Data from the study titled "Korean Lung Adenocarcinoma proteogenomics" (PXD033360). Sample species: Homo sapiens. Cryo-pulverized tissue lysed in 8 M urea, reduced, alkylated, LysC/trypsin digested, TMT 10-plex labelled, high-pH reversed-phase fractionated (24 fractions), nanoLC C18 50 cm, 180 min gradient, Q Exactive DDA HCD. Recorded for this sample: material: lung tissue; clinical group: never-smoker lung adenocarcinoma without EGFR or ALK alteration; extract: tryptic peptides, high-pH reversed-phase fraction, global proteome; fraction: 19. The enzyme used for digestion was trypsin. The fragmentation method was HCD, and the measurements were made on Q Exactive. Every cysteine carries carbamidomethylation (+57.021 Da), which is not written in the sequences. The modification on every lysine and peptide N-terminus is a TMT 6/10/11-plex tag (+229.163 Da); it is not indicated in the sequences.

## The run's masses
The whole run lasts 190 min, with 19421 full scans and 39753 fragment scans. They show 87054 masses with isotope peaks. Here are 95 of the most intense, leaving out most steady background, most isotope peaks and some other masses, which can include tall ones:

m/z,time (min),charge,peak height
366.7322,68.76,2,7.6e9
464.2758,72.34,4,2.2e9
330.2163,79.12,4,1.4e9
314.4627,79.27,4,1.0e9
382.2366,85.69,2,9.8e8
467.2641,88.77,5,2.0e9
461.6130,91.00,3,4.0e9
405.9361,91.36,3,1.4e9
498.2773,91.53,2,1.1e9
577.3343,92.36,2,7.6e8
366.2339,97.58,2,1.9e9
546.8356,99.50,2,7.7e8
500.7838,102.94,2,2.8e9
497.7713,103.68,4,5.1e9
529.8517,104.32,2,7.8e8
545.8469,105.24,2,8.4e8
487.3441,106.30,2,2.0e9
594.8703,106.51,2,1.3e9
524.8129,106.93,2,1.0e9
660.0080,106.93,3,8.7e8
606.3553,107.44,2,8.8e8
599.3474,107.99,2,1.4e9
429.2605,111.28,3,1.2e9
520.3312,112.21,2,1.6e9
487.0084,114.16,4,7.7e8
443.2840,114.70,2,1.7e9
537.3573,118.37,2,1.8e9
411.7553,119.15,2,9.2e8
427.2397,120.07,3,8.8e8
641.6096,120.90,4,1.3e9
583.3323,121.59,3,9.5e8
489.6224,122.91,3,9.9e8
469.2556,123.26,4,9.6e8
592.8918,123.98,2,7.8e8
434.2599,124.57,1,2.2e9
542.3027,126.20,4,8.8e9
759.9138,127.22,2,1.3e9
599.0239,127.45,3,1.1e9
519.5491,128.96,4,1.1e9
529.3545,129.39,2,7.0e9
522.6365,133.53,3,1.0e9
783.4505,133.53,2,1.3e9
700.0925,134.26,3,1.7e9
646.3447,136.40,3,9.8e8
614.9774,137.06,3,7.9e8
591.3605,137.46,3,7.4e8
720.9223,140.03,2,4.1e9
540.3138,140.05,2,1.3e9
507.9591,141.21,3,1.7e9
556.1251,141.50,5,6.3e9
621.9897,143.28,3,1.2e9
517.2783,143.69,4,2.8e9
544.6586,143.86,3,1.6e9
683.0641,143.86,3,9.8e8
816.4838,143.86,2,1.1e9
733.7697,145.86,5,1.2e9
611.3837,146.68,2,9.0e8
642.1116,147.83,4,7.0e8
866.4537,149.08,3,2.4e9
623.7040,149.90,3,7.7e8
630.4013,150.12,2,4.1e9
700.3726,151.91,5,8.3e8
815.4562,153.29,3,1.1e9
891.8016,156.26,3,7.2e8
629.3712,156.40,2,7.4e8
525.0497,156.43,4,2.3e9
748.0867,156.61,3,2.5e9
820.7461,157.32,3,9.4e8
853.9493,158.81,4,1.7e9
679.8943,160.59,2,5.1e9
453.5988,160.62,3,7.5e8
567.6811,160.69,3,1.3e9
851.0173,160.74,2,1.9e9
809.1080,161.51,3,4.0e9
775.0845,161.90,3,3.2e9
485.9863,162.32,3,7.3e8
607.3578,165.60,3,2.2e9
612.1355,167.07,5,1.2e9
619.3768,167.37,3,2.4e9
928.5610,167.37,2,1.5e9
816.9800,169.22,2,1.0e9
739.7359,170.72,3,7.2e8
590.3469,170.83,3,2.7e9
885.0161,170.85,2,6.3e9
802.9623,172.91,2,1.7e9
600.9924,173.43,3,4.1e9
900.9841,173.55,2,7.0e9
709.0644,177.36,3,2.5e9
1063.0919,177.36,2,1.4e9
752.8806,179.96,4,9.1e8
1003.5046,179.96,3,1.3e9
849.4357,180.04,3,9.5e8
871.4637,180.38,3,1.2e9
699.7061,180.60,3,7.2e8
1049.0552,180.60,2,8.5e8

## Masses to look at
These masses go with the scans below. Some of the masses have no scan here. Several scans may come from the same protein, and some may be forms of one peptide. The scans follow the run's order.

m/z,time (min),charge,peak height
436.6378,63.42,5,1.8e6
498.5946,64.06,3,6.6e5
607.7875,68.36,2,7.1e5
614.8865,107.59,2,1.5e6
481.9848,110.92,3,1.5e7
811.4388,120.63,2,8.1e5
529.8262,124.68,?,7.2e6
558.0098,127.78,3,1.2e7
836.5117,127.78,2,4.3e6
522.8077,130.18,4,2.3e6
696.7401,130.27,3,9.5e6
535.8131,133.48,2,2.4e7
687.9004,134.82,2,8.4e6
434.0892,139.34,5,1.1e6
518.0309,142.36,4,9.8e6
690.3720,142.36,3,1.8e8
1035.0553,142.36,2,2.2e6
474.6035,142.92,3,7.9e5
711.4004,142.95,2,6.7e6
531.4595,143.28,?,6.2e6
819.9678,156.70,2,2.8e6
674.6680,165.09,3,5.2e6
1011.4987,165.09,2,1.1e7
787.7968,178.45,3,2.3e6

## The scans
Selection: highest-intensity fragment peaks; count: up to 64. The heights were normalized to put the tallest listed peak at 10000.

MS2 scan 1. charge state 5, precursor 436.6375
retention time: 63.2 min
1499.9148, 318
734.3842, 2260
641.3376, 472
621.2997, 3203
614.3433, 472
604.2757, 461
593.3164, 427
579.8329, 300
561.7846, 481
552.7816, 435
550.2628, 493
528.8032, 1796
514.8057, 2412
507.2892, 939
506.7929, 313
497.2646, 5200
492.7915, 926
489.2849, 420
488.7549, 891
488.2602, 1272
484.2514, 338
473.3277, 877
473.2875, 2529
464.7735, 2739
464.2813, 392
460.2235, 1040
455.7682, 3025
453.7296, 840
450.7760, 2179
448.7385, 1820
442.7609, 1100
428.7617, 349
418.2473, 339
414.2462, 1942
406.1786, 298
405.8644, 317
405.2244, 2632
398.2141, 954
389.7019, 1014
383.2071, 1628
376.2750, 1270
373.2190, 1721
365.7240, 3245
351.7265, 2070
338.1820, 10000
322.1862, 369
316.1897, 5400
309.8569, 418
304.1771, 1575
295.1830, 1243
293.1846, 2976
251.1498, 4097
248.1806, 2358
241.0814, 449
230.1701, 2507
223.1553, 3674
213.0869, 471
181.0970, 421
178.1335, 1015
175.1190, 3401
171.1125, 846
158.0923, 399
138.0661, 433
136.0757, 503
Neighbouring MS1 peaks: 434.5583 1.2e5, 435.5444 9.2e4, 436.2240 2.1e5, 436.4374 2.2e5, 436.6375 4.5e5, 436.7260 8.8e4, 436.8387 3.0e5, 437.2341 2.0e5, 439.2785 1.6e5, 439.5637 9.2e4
Assignments:
- 175.1190: y1 +R
- 373.2190: y3 +PT
- 398.2141: y6(2+) +HRE
- 448.7385: y7(2+) +T
- 497.2646: y8(2+) +P
- 561.7846: y9(2+) +E
- 418.2473: b2 +ST
- 316.1897: b4(2+) +GR
- 365.7240: b5(2+) +V
- 414.2462: b6(2+) +P
- 464.7735: b7(2+) +T
- 528.8032: b8(2+) +Q
- 158.0923: y1-17
- 484.2514: y4-18
- 641.3376: y5-17
- 389.7019: y6-17(2+)
- 488.2602: y8-18(2+)
- 488.7549: y8-17(2+)
- 552.7816: y9-18(2+)
- 614.3433: b4-17
- 455.7682: b7-18(2+)
- 230.1701: whole tag
ID: STGRVPTQEPTHREPTR via the M+1 peak
Assignment confidence: 0.99

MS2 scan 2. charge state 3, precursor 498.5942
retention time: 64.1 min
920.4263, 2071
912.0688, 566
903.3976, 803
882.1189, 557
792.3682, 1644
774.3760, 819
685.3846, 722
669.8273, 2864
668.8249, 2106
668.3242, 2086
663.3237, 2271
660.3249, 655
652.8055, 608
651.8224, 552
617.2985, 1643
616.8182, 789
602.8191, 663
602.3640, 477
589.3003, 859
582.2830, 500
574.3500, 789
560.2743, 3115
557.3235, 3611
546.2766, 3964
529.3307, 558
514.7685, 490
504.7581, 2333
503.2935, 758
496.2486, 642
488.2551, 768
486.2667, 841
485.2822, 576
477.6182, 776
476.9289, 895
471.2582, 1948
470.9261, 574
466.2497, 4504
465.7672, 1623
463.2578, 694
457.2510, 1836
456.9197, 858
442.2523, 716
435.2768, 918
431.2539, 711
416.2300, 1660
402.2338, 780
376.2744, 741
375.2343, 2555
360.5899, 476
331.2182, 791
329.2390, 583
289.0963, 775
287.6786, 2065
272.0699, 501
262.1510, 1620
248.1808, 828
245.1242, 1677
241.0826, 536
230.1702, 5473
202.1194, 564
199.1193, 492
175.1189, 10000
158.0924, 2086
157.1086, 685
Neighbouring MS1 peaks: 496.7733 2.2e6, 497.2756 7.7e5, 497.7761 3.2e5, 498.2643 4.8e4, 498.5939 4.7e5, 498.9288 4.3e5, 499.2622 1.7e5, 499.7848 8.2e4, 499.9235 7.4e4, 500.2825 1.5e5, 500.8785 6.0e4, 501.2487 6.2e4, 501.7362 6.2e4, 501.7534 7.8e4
Assignments:
- 175.1189: y1 +R
- 262.1510: y2 +S
- 375.2343: y3 +L
- 503.2935: y4 +Q
- 663.3237: y5 +C
- 792.3682: y6 +E
- 920.4263: y7 +Q
- 582.2830: y9(2+) +SR
- 331.2182: b1 +T
- 574.3500: b3 +SR
- 287.6786: b3(2+)
- 416.2300: b5(2+) +QE
- 496.2486: b6(2+) +C
- 560.2743: b7(2+) +Q
- 616.8182: b8(2+) +L
- 157.1086: y1-18
- 158.0924: y1-17
- 245.1242: y2-17
- 485.2822: y4-18
- 486.2667: y4-17
- 903.3976: y7-17
- 557.3235: b3-17
- 685.3846: b4-17
- 651.8224: b9-17(2+)
- 289.0963: int CQ
- 230.1702: whole tag
ID: TSRQECQLSR
Assignment confidence: 0.99

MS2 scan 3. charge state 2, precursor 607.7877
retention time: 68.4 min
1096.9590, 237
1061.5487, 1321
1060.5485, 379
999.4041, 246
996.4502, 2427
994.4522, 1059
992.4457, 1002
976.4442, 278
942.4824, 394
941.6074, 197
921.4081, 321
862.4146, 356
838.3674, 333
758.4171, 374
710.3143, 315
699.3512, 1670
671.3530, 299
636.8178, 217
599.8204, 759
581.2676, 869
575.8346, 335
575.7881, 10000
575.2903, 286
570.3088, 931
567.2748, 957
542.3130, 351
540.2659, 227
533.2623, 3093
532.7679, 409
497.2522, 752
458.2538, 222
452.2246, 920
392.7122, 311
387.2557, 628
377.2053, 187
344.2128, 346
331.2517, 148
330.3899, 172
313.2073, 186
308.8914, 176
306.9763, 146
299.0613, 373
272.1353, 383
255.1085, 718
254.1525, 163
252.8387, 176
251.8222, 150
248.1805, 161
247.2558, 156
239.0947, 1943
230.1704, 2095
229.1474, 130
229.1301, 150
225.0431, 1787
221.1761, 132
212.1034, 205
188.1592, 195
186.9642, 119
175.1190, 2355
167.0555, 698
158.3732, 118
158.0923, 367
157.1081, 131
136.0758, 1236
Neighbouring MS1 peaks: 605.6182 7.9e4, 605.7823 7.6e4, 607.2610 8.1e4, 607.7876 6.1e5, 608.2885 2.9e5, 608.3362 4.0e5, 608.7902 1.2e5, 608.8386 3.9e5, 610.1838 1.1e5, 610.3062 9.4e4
Assignments:
- 175.1190: y1 +R
- 452.2246: y3 +YN
- 581.2676: y4 +E
- 710.3143: y5 +E
- 838.3674: y6 +Q
- 377.2053: b1 +M(+15.99)
- 157.1081: y1-18
- 158.0923: y1-17
- 272.1353: y2-17
- 570.3088: b3-64
- 699.3512: b4-64
- 862.4146: b5-64
- 575.7881: precursor-64(2+)
- 136.0758: Imm-Y
- 230.1704: whole tag
ID: M(+15.99)QEEYNR
Assignment confidence: 0.90

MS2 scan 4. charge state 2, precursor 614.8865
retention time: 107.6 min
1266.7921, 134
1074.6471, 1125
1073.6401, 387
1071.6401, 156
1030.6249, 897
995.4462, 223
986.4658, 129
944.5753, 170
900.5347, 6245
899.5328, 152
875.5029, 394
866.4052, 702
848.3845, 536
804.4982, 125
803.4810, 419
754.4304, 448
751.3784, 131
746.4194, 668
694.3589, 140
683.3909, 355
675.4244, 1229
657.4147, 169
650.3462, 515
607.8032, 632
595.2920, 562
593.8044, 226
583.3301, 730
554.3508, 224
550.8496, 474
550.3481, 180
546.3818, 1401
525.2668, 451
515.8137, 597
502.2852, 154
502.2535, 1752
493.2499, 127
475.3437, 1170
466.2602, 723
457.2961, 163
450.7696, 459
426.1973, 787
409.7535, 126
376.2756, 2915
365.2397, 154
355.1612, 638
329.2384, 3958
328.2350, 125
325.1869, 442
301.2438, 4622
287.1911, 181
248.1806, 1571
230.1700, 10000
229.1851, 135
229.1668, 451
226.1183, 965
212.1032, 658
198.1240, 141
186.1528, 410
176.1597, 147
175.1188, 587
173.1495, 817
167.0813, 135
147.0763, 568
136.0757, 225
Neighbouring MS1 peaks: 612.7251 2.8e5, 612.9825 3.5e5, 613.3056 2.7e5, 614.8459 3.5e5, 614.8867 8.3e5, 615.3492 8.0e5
Assignments:
- 376.2756: y1 +K
- 475.3437: y2 +V
- 546.3818: y3 +A
- 675.4244: y4 +E
- 803.4810: y5 +Q
- 900.5347: y6 +P
- 450.7696: y6(2+)
- 329.2384: b1 +V
- 554.3508: b3 +PQ
- 683.3909: b4 +E
- 754.4304: b5 +A
- 657.4147: y4-18
- 301.2438: a1
- 198.1240: int PQ-28
- 226.1183: int PQ
- 355.1612: int PQE
- 426.1973: int PQEA
- 525.2668: int PQEAV
- 230.1700: whole tag
ID: VPQEAVK
Assignment confidence: 0.99

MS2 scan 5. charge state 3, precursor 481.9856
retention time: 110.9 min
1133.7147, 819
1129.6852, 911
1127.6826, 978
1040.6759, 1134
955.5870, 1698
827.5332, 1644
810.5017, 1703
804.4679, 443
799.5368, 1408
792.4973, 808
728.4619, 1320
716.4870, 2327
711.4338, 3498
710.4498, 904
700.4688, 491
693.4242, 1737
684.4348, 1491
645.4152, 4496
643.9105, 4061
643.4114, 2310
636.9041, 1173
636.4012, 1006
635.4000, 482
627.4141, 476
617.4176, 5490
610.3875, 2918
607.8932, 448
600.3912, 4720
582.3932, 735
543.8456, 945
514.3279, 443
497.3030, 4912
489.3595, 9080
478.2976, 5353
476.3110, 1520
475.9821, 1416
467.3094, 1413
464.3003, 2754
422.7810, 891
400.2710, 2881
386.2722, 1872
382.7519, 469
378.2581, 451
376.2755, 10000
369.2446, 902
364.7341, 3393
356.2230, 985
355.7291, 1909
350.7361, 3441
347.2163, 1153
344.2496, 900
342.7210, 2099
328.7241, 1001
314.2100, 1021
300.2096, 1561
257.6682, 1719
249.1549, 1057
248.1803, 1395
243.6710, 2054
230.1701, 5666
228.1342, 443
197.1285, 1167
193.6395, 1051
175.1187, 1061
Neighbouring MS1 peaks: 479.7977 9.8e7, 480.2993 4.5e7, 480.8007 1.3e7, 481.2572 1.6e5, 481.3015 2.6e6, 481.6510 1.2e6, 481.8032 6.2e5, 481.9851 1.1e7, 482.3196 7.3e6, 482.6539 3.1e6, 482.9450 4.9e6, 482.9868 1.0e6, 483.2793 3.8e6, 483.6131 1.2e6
Assignments:
- 376.2755: y1 +K
- 489.3595: y2 +L
- 617.4176: y3 +Q
- 716.4870: y4 +V
- 386.2722: b1 +R
- 193.6395: b1(2+)
- 514.3279: b2 +Q
- 257.6682: b2(2+)
- 627.4141: b3 +L
- 314.2100: b3(2+)
- 728.4619: b4 +T
- 364.7341: b4(2+)
- 827.5332: b5 +V
- 955.5870: b6 +Q
- 478.2976: b6(2+)
- 600.3912: y3-17
- 497.3030: b2-17
- 249.1549: b2-17(2+)
- 610.3875: b3-17
- 710.4498: b4-18
- 711.4338: b4-17
- 355.7291: b4-18(2+)
- 356.2230: b4-17(2+)
- 810.5017: b5-17
- 700.4688: a4
- 799.5368: a5
- 475.9821: precursor-18(3+)
- 476.3110: precursor-17(3+)
- 228.1342: int VQ
- 230.1701: whole tag
ID: RQLTVQLK
Assignment confidence: 0.99

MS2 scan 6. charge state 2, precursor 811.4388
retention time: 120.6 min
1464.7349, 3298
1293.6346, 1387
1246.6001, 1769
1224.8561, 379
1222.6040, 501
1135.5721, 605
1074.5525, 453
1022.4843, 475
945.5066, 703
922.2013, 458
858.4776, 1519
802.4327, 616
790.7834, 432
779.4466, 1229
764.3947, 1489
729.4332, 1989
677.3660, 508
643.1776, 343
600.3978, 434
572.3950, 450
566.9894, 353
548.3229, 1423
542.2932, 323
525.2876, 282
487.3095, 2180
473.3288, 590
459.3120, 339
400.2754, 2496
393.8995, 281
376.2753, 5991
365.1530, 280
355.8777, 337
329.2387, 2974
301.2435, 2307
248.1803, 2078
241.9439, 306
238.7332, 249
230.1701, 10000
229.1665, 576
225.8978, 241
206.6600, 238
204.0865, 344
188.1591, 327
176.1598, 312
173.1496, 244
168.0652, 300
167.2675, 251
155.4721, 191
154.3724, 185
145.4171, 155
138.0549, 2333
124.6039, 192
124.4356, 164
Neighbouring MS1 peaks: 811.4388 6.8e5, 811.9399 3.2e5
Assignments:
- 376.2753: y1 +K
- 548.3229: y3 +GN(+0.98)
- 677.3660: y4 +E
- 764.3947: y5 +S
- 1022.4843: y7 +EE
- 1135.5721: y8 +L
- 1222.6040: y9 +S
- 1293.6346: y10 +A
- 329.2387: b1 +V
- 400.2754: b2 +A
- 487.3095: b3 +S
- 600.3978: b4 +L
- 729.4332: b5 +E
- 858.4776: b6 +E
- 945.5066: b7 +S
- 1074.5525: b8 +E
- 1246.6001: b10 +GN(+0.98)
- 301.2435: a1
- 459.3120: a3
- 572.3950: a4
- 802.4327: precursor-18(2+)
- 230.1701: whole tag
ID: VASLEESEGN(+0.98)K
Assignment confidence: 0.99

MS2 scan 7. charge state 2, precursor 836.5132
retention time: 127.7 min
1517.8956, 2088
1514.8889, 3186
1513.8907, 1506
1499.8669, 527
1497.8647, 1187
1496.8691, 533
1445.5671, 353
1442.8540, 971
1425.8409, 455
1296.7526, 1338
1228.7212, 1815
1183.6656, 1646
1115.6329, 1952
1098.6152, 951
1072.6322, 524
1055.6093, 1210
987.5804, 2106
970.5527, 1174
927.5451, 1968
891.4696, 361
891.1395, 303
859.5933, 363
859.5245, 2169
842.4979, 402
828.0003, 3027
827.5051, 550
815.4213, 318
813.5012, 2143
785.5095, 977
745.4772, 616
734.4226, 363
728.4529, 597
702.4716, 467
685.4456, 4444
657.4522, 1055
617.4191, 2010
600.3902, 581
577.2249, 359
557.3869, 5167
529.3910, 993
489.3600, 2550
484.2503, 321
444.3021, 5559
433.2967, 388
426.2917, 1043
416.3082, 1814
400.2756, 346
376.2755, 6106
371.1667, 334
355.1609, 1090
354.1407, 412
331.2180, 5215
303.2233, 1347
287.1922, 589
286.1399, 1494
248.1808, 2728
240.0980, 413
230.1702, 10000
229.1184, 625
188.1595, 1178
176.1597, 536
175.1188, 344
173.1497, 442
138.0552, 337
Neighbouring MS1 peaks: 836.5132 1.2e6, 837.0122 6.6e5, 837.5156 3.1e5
Assignments:
- 376.2755: y1 +K
- 489.3600: y2 +L
- 617.4191: y3 +Q
- 745.4772: y4 +Q
- 859.5245: y5 +N
- 987.5804: y6 +Q
- 1115.6329: y7 +Q
- 1228.7212: y8 +L
- 331.2180: b1 +T
- 444.3021: b2 +L
- 557.3869: b3 +L
- 685.4456: b4 +Q
- 813.5012: b5 +Q
- 927.5451: b6 +N
- 1055.6093: b7 +Q
- 1183.6656: b8 +Q
- 1296.7526: b9 +L
- 600.3902: y3-17
- 728.4529: y4-17
- 842.4979: y5-17
- 970.5527: y6-17
- 1098.6152: y7-17
- 426.2917: b2-18
- 303.2233: a1
- 416.3082: a2
- 529.3910: a3
- 657.4522: a4
- 785.5095: a5
- 827.5051: precursor-18(2+)
- 828.0003: precursor-17(2+)
- 371.1667: int QQN
- 484.2503: int LQQN
- 230.1702: whole tag
ID: TLLQQNQQLK
Assignment confidence: 0.99

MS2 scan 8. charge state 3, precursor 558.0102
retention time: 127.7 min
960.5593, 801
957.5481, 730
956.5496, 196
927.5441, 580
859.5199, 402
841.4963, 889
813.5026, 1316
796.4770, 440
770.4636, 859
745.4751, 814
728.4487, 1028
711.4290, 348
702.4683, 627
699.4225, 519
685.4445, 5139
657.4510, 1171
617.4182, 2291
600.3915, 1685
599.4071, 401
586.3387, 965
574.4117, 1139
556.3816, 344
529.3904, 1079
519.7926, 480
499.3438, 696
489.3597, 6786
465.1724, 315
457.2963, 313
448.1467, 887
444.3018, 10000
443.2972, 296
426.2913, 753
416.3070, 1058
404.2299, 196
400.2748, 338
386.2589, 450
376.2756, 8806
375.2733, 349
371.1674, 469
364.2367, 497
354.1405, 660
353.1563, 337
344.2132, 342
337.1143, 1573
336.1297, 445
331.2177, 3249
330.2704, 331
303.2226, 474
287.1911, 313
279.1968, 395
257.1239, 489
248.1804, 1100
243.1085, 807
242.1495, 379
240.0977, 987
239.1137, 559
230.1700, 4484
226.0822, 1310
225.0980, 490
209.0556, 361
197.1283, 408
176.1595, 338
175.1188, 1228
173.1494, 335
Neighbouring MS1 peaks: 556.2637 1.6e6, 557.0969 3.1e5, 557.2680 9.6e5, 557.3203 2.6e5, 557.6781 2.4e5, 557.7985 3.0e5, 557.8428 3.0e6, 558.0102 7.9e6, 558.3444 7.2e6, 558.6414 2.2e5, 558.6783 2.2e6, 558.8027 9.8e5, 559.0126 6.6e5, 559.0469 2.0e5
Same neutral mass as scan 7, in a different charge state and at about the same time. The peaks in common include that scan's b4, b5, b6, y1, y2, y3, y4 and y5.
Assignments:
- 376.2756: y1 +K
- 489.3597: y2 +L
- 617.4182: y3 +Q
- 745.4751: y4 +Q
- 859.5199: y5 +N
- 331.2177: b1 +T
- 444.3018: b2 +L
- 685.4445: b4 +LQ
- 813.5026: b5 +Q
- 927.5441: b6 +N
- 599.4071: y3-18
- 600.3915: y3-17
- 728.4487: y4-17
- 426.2913: b2-18
- 796.4770: b5-17
- 303.2226: a1
- 416.3070: a2
- 529.3904: a3
- 657.4510: a4
- 242.1495: int LQ
- 243.1085: int QN
- 257.1239: int QQ
- 371.1674: int QQN
- 230.1700: whole tag
ID: TLLQQNQQLK
Assignment confidence: 0.99

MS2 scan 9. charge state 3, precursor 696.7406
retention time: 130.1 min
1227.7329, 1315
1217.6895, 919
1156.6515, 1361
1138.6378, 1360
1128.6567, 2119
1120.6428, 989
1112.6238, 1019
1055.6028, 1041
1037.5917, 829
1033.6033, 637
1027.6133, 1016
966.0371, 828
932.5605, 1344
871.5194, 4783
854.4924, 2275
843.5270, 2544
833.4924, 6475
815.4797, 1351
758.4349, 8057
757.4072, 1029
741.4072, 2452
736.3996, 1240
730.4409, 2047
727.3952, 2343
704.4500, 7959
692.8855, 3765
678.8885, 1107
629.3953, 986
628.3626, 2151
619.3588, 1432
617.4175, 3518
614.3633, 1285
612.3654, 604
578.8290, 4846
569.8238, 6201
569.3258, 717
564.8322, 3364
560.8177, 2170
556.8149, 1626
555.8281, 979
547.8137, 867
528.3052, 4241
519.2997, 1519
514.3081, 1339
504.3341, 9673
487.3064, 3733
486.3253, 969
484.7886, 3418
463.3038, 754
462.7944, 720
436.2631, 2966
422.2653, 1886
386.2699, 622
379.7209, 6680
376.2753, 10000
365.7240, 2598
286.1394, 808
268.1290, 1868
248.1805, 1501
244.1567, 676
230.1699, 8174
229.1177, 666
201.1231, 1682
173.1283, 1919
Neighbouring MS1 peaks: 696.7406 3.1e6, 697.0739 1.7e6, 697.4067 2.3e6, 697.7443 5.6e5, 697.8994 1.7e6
Assignments:
- 376.2753: y1 +K
- 504.3341: y2 +Q
- 617.4175: y3 +L
- 704.4500: y4 +S
- 833.4924: y5 +E
- 932.5605: y6 +V
- 1033.6033: y7 +T
- 1120.6428: y8 +S
- 560.8177: y8(2+)
- 1217.6895: y9 +P
- 386.2699: b1 +R
- 629.3953: b4 +SVG
- 758.4349: b5 +E
- 379.7209: b5(2+)
- 871.5194: b6 +L
- 436.2631: b6(2+)
- 484.7886: b7(2+) +P
- 1055.6028: b8 +S
- 528.3052: b8(2+)
- 1156.6515: b9 +T
- 578.8290: b9(2+)
- 628.3626: b10(2+) +V
- 692.8855: b11(2+) +E
- 736.3996: b12(2+) +S
- 486.3253: y2-18
- 487.3064: y2-17
- 244.1567: y2-17(2+)
- 815.4797: y5-18
- 612.3654: b4-17
- 741.4072: b5-17
- 854.4924: b6-17
- 1037.5917: b8-18
- 519.2997: b8-18(2+)
- 1138.6378: b9-18
- 569.8238: b9-18(2+)
- 619.3588: b10-18(2+)
- 727.3952: b12-18(2+)
- 730.4409: a5
- 843.5270: a6
- 1027.6133: a8
- 1128.6567: a9
- 173.1283: int TV-28
- 201.1231: int TV
- 229.1177: int VE
- 268.1290: int VGE-18
- 286.1394: int VGE
- 230.1699: whole tag
ID: RSVGELPSTVESLQK
Assignment confidence: 0.99

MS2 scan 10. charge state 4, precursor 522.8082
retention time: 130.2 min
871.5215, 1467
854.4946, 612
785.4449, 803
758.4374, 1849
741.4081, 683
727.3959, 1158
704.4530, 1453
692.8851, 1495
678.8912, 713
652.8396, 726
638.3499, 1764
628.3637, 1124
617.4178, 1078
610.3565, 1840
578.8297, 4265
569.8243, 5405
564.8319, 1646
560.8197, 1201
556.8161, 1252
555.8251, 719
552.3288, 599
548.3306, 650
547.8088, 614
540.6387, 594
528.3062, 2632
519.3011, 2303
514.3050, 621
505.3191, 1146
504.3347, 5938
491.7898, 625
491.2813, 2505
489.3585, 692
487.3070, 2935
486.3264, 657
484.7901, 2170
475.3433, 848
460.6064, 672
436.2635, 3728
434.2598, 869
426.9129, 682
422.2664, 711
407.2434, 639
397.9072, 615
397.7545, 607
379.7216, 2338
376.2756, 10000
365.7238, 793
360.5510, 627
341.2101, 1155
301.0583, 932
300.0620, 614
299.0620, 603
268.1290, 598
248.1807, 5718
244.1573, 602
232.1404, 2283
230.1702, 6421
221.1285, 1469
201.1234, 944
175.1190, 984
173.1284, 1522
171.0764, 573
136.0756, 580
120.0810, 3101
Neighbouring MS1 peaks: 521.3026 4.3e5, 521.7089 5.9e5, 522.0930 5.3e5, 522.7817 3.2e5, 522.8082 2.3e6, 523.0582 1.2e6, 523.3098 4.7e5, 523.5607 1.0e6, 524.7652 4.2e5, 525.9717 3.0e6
The same neutral mass as scan 9, at another charge and at about the same time. Recurring here: scan 9's b9(2+), b10(2+), b11(2+), y1, y2, y3, y4 and y8(2+).
Assignments:
- 376.2756: y1 +K
- 504.3347: y2 +Q
- 617.4178: y3 +L
- 704.4530: y4 +S
- 560.8197: y8(2+)
- 758.4374: b5
- 379.7216: b5(2+)
- 871.5215: b6 +L
- 436.2635: b6(2+)
- 484.7901: b7(2+) +P
- 528.3062: b8(2+) +S
- 578.8297: b9(2+) +T
- 628.3637: b10(2+) +V
- 692.8851: b11(2+) +E
- 486.3264: y2-18
- 487.3070: y2-17
- 244.1573: y2-17(2+)
- 741.4081: b5-17
- 854.4946: b6-17
- 519.3011: b8-18(2+)
- 569.8243: b9-18(2+)
- 727.3959: b12-18(2+)
- 173.1284: int TV-28
- 201.1234: int TV
- 230.1702: whole tag
ID: RSVGELPSTVESLQK
Assignment confidence: 0.99

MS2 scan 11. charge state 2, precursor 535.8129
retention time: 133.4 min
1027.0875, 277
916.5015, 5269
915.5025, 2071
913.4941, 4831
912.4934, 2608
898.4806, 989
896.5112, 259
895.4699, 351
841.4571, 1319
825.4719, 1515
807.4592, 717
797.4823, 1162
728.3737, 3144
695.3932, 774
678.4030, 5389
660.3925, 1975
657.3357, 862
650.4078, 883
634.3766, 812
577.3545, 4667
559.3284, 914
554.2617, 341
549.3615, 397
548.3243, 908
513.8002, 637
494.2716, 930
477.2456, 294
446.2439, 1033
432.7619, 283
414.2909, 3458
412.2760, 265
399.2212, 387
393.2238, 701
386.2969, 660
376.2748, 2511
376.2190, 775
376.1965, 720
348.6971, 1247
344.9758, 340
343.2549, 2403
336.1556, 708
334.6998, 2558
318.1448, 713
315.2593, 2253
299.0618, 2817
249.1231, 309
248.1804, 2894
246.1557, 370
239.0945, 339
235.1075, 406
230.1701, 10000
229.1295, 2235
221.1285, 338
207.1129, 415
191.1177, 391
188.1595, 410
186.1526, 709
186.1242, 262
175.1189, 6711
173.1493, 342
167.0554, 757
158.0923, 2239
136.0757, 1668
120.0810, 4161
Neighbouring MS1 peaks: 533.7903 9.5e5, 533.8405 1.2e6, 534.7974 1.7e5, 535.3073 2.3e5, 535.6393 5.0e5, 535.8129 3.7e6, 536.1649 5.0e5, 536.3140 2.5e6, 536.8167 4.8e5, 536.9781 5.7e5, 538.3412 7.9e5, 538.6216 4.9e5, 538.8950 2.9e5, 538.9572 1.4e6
Assignments:
- 175.1189: y1 +R
- 246.1557: y2 +A
- 393.2238: y3 +F
- 494.2716: y4 +T
- 657.3357: y5 +Y
- 728.3737: y6 +A
- 343.2549: b1 +I
- 414.2909: b2 +A
- 577.3545: b3 +Y
- 678.4030: b4 +T
- 825.4719: b5 +F
- 896.5112: b6 +A
- 158.0923: y1-17
- 229.1295: y2-17
- 376.1965: y3-17
- 477.2456: y4-17
- 660.3925: b4-18
- 807.4592: b5-18
- 315.2593: a1
- 386.2969: a2
- 549.3615: a3
- 650.4078: a4
- 207.1129: int AY-28
- 221.1285: int TF-28
- 235.1075: int AY
- 249.1231: int TF
- 318.1448: int AYT-18
- 336.1556: int AYT
- 120.0810: Imm-F
- 136.0757: Imm-Y
- 230.1701: whole tag
ID: IAYTFAR
Assignment confidence: 0.99

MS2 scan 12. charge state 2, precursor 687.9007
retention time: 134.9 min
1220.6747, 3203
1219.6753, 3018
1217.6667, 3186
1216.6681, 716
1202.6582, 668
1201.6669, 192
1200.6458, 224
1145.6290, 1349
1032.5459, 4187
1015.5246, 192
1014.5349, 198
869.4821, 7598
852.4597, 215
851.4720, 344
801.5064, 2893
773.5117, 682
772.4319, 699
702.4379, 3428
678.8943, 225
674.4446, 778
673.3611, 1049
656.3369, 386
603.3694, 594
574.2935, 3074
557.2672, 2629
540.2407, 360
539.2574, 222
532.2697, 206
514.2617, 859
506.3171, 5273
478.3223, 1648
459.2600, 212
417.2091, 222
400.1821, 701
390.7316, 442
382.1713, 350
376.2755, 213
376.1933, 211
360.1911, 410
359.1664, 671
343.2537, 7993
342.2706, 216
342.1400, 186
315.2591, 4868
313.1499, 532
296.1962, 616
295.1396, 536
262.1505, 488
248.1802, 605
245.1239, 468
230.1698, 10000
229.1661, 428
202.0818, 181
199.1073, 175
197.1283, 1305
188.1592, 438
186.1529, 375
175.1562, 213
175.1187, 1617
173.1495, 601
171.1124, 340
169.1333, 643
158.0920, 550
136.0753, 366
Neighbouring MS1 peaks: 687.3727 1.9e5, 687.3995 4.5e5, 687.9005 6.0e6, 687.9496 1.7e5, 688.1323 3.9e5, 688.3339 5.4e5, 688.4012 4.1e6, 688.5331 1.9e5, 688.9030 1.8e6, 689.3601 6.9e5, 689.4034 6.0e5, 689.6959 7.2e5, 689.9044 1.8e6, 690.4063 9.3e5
Assignments:
- 175.1187: y1 +R
- 262.1505: y2 +S
- 376.1933: y3 +N
- 574.2935: y5 +PT
- 673.3611: y6 +V
- 772.4319: y7 +V
- 869.4821: y8 +P
- 1032.5459: y9 +Y
- 343.2537: b1 +L
- 506.3171: b2 +Y
- 603.3694: b3 +P
- 702.4379: b4 +V
- 801.5064: b5 +V
- 158.0920: y1-17
- 245.1239: y2-17
- 359.1664: y3-17
- 557.2672: y5-17
- 656.3369: y6-17
- 851.4720: y8-18
- 852.4597: y8-17
- 1014.5349: y9-18
- 1015.5246: y9-17
- 315.2591: a1
- 478.3223: a2
- 674.4446: a4
- 773.5117: a5
- 678.8943: precursor-18(2+)
- 169.1333: int PV-28
- 171.1124: int PT-28
- 197.1283: int PV
- 199.1073: int PT
- 202.0818: int NS
- 295.1396: int PTN-18
- 296.1962: int PVV
- 313.1499: int PTN
- 360.1911: int YPV
- 400.1821: int PTNS
- 459.2600: int YPVV
- 136.0753: Imm-Y
- 230.1698: whole tag
ID: LYPVVPTNSR
Assignment confidence: 0.99

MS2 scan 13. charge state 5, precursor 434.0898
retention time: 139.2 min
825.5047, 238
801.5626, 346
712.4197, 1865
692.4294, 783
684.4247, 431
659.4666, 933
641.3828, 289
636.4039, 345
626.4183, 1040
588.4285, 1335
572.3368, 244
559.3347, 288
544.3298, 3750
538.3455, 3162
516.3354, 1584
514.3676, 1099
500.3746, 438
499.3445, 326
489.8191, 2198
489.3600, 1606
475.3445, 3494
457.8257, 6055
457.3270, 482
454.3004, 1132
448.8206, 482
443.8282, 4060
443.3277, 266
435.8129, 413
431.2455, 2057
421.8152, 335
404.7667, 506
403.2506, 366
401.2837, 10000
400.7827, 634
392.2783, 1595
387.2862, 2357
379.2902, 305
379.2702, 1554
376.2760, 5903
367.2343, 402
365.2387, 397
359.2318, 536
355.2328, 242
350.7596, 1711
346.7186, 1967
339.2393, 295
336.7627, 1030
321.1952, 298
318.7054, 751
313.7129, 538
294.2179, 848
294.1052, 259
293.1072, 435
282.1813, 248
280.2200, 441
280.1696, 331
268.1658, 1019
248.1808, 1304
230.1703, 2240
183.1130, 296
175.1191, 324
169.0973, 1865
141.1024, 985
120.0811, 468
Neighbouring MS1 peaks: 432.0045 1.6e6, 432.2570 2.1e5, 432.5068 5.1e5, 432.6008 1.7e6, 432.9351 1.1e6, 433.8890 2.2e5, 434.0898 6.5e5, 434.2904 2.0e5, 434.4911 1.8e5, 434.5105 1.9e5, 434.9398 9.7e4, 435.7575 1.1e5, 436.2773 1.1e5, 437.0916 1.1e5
Assignments:
- 376.2760: y1 +K
- 489.3600: y2 +L
- 626.4183: y3 +H
- 313.7129: y3(2+)
- 294.2179: b1(2+) +K
- 350.7596: b2(2+) +L
- 801.5626: b3 +T
- 401.2837: b3(2+)
- 457.8257: b4(2+) +L
- 514.3676: b5(2+) +L
- 392.2783: b3-18(2+)
- 448.8206: b4-18(2+)
- 268.1658: int PAV
- 282.1813: int LPA
- 367.2343: int PAVV
- 230.1703: whole tag
ID: KLTLLPAVVM(+15.99)HLK
Assignment confidence: 0.90

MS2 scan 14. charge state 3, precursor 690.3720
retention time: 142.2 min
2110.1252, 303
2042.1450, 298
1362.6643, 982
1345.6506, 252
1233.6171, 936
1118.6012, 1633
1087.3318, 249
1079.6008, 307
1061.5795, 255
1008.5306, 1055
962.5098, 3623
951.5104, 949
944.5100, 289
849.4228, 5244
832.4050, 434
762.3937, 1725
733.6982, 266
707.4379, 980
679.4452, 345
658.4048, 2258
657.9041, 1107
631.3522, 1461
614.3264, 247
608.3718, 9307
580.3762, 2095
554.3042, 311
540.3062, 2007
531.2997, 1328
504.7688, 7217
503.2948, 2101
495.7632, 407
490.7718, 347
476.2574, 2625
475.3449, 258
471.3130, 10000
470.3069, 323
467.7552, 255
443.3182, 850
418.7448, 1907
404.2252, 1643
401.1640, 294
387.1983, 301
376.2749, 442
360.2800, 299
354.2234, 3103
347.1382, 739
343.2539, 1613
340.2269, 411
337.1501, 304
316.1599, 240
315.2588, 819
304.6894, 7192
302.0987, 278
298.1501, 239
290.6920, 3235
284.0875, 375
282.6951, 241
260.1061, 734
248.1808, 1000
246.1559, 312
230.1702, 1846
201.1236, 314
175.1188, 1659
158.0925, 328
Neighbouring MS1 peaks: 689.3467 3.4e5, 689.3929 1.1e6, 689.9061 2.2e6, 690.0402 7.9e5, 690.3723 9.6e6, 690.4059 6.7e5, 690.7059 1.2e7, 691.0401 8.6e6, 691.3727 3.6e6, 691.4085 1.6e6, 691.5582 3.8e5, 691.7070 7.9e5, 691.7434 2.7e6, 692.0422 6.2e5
Assignments:
- 175.1188: y1 +R
- 246.1559: y2 +A
- 404.2252: y4 +AS
- 503.2948: y5 +V
- 631.3522: y6 +Q
- 762.3937: y7 +M
- 849.4228: y8 +S
- 962.5098: y9 +L
- 1061.5795: y10 +V
- 1118.6012: y11 +G
- 1233.6171: y12 +D
- 1362.6643: y13 +E
- 343.2539: b1 +L
- 471.3130: b2 +Q
- 608.3718: b3 +H
- 304.6894: b3(2+)
- 707.4379: b4 +V
- 354.2234: b4(2+)
- 418.7448: b5(2+) +E
- 951.5104: b6 +D
- 476.2574: b6(2+)
- 1008.5306: b7 +G
- 504.7688: b7(2+)
- 554.3042: b8(2+) +V
- 158.0925: y1-17
- 316.1599: y3-17
- 387.1983: y4-17
- 614.3264: y6-17
- 832.4050: y8-17
- 1345.6506: y13-17
- 495.7632: b7-18(2+)
- 315.2588: a1
- 443.3182: a2
- 580.3762: a3
- 679.4452: a4
- 201.1236: int LS
- 260.1061: int MQ
- 284.0875: int EDG-18
- 302.0987: int EDG
- 347.1382: int SMQ
- 401.1640: int VEDG
- 230.1702: whole tag
ID: LQHVEDGVLSMQVASAR
Assignment confidence: 0.99

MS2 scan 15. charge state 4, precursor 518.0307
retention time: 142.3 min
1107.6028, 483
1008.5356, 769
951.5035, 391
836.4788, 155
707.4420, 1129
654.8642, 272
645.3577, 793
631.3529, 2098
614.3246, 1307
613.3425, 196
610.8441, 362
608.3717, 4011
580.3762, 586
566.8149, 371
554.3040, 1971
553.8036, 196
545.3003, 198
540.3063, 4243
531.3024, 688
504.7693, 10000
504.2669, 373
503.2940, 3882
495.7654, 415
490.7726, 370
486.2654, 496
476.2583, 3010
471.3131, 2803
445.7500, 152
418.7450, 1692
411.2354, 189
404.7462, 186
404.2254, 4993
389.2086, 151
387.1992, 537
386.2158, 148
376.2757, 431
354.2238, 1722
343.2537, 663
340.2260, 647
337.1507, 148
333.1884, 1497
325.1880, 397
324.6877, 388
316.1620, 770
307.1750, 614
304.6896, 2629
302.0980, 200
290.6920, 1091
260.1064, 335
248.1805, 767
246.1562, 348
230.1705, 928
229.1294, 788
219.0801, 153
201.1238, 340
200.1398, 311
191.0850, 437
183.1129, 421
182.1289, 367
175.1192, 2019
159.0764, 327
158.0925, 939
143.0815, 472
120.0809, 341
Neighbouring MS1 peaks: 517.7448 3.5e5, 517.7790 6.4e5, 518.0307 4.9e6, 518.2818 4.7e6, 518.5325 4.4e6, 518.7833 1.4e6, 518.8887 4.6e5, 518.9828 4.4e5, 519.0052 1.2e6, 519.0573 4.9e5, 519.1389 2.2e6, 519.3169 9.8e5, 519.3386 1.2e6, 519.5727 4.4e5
Same neutral mass as scan 14, at another charge and at about the same time. The peaks in common include that scan's b7, b7(2+), b8(2+), y1, y2, y4, y5 and y6.
Assignments:
- 175.1192: y1 +R
- 246.1562: y2 +A
- 333.1884: y3 +S
- 404.2254: y4 +A
- 503.2940: y5 +V
- 631.3529: y6 +Q
- 343.2537: b1 +L
- 471.3131: b2 +Q
- 608.3717: b3 +H
- 304.6896: b3(2+)
- 707.4420: b4 +V
- 354.2238: b4(2+)
- 836.4788: b5 +E
- 418.7450: b5(2+)
- 951.5035: b6 +D
- 476.2583: b6(2+)
- 1008.5356: b7 +G
- 504.7693: b7(2+)
- 1107.6028: b8 +V
- 554.3040: b8(2+)
- 610.8441: b9(2+) +L
- 158.0925: y1-17
- 229.1294: y2-17
- 316.1620: y3-17
- 386.2158: y4-18
- 387.1992: y4-17
- 486.2654: y5-17
- 613.3425: y6-18
- 614.3246: y6-17
- 307.1750: y6-18(2+)
- 495.7654: b7-18(2+)
- 545.3003: b8-18(2+)
- 645.3577: b10-18(2+)
- 580.3762: a3
- 159.0764: int AS
- 183.1129: int LS-18
- 191.0850: int SM-28
- 201.1238: int LS
- 219.0801: int SM
- 260.1064: int MQ
- 302.0980: int EDG
- 230.1705: whole tag
ID: LQHVEDGVLSMQVASAR
Assignment confidence: 0.99

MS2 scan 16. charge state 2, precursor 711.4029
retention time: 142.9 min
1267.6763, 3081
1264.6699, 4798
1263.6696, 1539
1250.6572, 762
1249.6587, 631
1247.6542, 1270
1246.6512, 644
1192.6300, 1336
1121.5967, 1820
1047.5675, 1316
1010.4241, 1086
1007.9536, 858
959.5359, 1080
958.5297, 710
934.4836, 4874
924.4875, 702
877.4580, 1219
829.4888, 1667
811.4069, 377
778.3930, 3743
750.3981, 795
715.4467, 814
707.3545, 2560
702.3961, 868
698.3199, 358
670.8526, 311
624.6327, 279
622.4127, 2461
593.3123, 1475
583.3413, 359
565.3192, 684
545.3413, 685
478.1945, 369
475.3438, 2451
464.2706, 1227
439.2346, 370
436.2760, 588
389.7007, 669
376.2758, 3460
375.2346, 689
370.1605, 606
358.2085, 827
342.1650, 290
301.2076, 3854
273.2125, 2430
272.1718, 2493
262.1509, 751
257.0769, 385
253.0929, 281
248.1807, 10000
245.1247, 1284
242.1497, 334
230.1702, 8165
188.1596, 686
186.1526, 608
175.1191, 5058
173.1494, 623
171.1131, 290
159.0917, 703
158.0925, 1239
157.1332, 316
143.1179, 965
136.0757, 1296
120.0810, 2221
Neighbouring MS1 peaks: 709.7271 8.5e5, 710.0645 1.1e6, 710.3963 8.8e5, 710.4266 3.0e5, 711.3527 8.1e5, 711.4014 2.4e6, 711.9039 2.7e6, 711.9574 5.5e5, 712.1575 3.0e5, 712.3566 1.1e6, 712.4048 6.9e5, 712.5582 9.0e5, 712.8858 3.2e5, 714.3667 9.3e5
Assignments:
- 175.1191: y1 +R
- 262.1509: y2 +S
- 375.2346: y3 +L
- 545.3413: y5 +GI
- 715.4467: y7 +AV
- 829.4888: y8 +N
- 958.5297: y9 +E
- 1121.5967: y10 +Y
- 301.2076: b1 +A
- 464.2706: b2 +Y
- 593.3123: b3 +E
- 707.3545: b4 +N
- 778.3930: b5 +A
- 877.4580: b6 +V
- 934.4836: b7 +G
- 1047.5675: b8 +I
- 158.0925: y1-17
- 245.1247: y2-17
- 358.2085: y3-17
- 273.2125: a1
- 436.2760: a2
- 565.3192: a3
- 750.3981: a5
- 702.3961: precursor-18(2+)
- 143.1179: int AV-28
- 171.1131: int AV
- 478.1945: int YENA
- 136.0757: Imm-Y
- 230.1702: whole tag
ID: AYENAVGILSR
Assignment confidence: 0.99

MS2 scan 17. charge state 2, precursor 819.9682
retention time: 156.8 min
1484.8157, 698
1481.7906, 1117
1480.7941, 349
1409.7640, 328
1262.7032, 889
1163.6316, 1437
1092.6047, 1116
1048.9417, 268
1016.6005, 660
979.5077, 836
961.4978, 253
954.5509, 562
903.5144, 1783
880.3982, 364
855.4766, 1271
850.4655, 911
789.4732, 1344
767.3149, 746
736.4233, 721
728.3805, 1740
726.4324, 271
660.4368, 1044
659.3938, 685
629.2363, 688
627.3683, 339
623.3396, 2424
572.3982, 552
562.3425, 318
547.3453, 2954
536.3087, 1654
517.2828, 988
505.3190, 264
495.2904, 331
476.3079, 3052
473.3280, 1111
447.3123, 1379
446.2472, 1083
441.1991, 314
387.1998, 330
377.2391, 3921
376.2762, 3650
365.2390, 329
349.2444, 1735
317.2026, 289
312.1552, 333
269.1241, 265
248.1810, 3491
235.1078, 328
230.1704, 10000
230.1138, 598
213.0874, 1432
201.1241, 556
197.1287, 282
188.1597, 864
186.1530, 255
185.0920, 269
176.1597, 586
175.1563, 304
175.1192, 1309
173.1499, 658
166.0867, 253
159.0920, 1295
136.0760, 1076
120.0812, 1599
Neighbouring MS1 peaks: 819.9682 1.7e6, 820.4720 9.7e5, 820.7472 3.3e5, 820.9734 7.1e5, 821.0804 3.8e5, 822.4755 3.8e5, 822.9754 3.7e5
Assignments:
- 376.2762: y1 +K
- 536.3087: y2 +C
- 623.3396: y3 +S
- 736.4233: y4 +I
- 850.4655: y5 +N
- 979.5077: y6 +E
- 1163.6316: y8 +AL
- 1262.7032: y9 +V
- 377.2391: b1 +F
- 476.3079: b2 +V
- 547.3453: b3 +A
- 789.4732: b5 +LE
- 903.5144: b6 +N
- 1016.6005: b7 +I
- 961.4978: y6-18
- 349.2444: a1
- 201.1241: int IS
- 120.0812: Imm-F
- 230.1704: whole tag
ID: FVALENISCK
Assignment confidence: 0.99

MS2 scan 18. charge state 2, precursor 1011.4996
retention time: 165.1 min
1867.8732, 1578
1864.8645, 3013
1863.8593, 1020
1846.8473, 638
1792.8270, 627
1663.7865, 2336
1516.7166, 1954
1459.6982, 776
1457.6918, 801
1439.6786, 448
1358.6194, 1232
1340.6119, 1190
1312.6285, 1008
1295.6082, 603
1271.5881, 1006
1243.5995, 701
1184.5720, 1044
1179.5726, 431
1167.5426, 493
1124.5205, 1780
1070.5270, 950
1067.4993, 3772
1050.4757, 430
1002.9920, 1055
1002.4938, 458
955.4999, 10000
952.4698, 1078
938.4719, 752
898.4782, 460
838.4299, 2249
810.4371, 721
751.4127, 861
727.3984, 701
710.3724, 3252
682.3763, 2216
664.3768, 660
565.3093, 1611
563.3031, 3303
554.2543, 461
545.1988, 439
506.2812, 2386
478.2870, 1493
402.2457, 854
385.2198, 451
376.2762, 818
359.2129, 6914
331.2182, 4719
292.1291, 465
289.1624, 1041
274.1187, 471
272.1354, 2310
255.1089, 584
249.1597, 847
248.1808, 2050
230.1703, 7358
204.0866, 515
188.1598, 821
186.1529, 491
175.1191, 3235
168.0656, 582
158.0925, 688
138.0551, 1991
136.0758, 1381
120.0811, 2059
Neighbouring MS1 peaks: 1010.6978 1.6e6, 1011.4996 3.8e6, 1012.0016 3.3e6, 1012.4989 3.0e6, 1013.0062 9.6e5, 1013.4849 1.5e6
Assignments:
- 175.1191: y1 +R
- 289.1624: y2 +N
- 402.2457: y3 +I
- 565.3093: y4 +Y
- 664.3768: y5 +V
- 751.4127: y6 +S
- 898.4782: y7 +F
- 955.4999: y8 +G
- 1070.5270: y9 +N(+0.98)
- 1184.5720: y10 +N
- 1312.6285: y11 +Q
- 1459.6982: y12 +F
- 1516.7166: y13 +G
- 1663.7865: y14 +F
- 359.2129: b1 +E
- 506.2812: b2 +F
- 563.3031: b3 +G
- 710.3724: b4 +F
- 838.4299: b5 +Q
- 952.4698: b6 +N
- 1067.4993: b7 +N(+0.98)
- 1124.5205: b8 +G
- 1271.5881: b9 +F
- 1358.6194: b10 +S
- 1457.6918: b11 +V
- 158.0925: y1-17
- 272.1354: y2-17
- 385.2198: y3-17
- 938.4719: y8-17
- 1167.5426: y10-17
- 1295.6082: y11-17
- 1050.4757: b7-17
- 1340.6119: b10-18
- 1439.6786: b11-18
- 331.2182: a1
- 478.2870: a2
- 682.3763: a4
- 810.4371: a5
- 1243.5995: a9
- 1002.4938: precursor-18(2+)
- 1002.9920: precursor-17(2+)
- 274.1187: int GFS-18
- 292.1291: int GFS
- 120.0811: Imm-F
- 136.0758: Imm-Y
- 230.1703: whole tag
ID: EFGFQNN(+0.98)GFSVYINR
Assignment confidence: 0.99

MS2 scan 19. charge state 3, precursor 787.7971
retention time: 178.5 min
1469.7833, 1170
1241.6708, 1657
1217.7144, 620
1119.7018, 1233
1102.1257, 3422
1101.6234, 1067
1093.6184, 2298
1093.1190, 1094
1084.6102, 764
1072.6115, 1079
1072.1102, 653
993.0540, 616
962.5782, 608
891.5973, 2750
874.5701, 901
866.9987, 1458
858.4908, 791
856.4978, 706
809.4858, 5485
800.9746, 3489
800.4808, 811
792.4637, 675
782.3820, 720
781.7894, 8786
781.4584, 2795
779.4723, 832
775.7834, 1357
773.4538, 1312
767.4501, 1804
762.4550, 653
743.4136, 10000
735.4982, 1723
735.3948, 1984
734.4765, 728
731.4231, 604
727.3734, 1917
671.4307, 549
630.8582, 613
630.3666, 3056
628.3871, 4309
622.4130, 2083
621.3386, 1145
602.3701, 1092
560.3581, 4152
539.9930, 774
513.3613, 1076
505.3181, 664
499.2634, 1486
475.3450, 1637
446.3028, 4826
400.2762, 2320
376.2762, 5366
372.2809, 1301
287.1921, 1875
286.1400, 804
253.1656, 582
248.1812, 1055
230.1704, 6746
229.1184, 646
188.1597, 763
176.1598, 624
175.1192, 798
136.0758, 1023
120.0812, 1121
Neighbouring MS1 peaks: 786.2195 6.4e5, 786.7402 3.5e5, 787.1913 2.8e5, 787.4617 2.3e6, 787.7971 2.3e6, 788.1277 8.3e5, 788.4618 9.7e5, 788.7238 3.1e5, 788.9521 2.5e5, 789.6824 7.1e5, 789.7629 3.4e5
Assignments:
- 376.2762: y1 +K
- 475.3450: y2 +V
- 622.4130: y3 +F
- 735.4982: y4 +L
- 891.5973: y5 +R
- 446.3028: y5(2+)
- 1119.7018: y7 +LD
- 560.3581: y7(2+)
- 809.4858: y11(2+)
- 866.9987: y12(2+) +D
- 287.1921: b1 +G
- 400.2762: b2 +L
- 513.3613: b3 +L
- 628.3871: b4 +D
- 743.4136: b5 +D
- 856.4978: b6 +L
- 1241.6708: b9 +RND
- 621.3386: b9(2+)
- 1469.7833: b11 +LD
- 735.3948: b11(2+)
- 993.0540: b15(2+)
- 874.5701: y5-17
- 1217.7144: y8-17
- 800.4808: y11-18(2+)
- 800.9746: y11-17(2+)
- 858.4908: y12-17(2+)
- 372.2809: a2
- 781.4584: precursor-18(3+)
- 781.7894: precursor-17(3+)
- 229.1184: int LD
- 499.2634: int DLRN
- 120.0812: Imm-F
- 230.1704: whole tag
ID: GLLDDLRNDLDRLFVK via the M+1 peak
Assignment confidence: 0.99

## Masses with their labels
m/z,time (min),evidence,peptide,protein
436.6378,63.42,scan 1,STGRVPTQEPTHREPTR via the M+1 peak,KANK2
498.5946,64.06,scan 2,TSRQECQLSR,KANK2
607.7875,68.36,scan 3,M(+15.99)QEEYNR,MNDA
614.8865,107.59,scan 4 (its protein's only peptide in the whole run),VPQEAVK,TDRKH (rests on one peptide)
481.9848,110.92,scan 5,RQLTVQLK,KANK2
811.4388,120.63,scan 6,VASLEESEGN(+0.98)K,CKAP4
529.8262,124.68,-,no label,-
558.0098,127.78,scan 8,TLLQQNQQLK,GOLGA3
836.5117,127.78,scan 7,TLLQQNQQLK,GOLGA3
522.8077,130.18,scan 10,RSVGELPSTVESLQK,CKAP4
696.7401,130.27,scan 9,RSVGELPSTVESLQK,CKAP4
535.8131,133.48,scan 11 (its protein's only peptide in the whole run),IAYTFAR,LONP1 (rests on one peptide)
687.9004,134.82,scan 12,LYPVVPTNSR,CYP27A1
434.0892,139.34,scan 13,KLTLLPAVVM(+15.99)HLK,IWS1
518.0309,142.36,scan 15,LQHVEDGVLSMQVASAR,CKAP4
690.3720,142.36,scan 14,LQHVEDGVLSMQVASAR,CKAP4
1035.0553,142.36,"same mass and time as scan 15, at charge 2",LQHVEDGVLSMQVASAR,CKAP4
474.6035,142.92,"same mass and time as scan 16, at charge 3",AYENAVGILSR,GOLGA3
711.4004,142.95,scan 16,AYENAVGILSR,GOLGA3
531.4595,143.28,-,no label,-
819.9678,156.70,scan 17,FVALENISCK,NPLOC4
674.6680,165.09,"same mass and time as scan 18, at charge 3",EFGFQNN(+0.98)GFSVYINR,NPLOC4
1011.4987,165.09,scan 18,EFGFQNN(+0.98)GFSVYINR,NPLOC4
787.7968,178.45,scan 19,GLLDDLRNDLDRLFVK via the M+1 peak,CKAP4

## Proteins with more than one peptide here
- Scans 1, 2 and 5: 3 peptides of KN motif and ankyrin repeat domain-containing protein 2 (KANK2, Q63ZY3). These scans cover residues 224-231, 443-459 and 557-566 of its 851 residues.
- Scans 6, 9, 10, 14, 15 and 19: 4 peptides of Cytoskeleton-associated protein 4 (CKAP4, Q07065). These scans cover residues 273-283, 413-429, 491-505 and 579-594 of its 602 residues.
- Scans 7, 8 and 16: 2 peptides of Golgin subfamily A member 3 (GOLGA3, Q08378). These scans cover residues 998-1008 and 1362-1371 of its 1498 residues.
- Scans 17 and 18: 2 peptides of Nuclear protein localization protein 4 homolog (NPLOC4, Q8TAT6). These scans cover residues 36-50 and 180-189 of its 608 residues.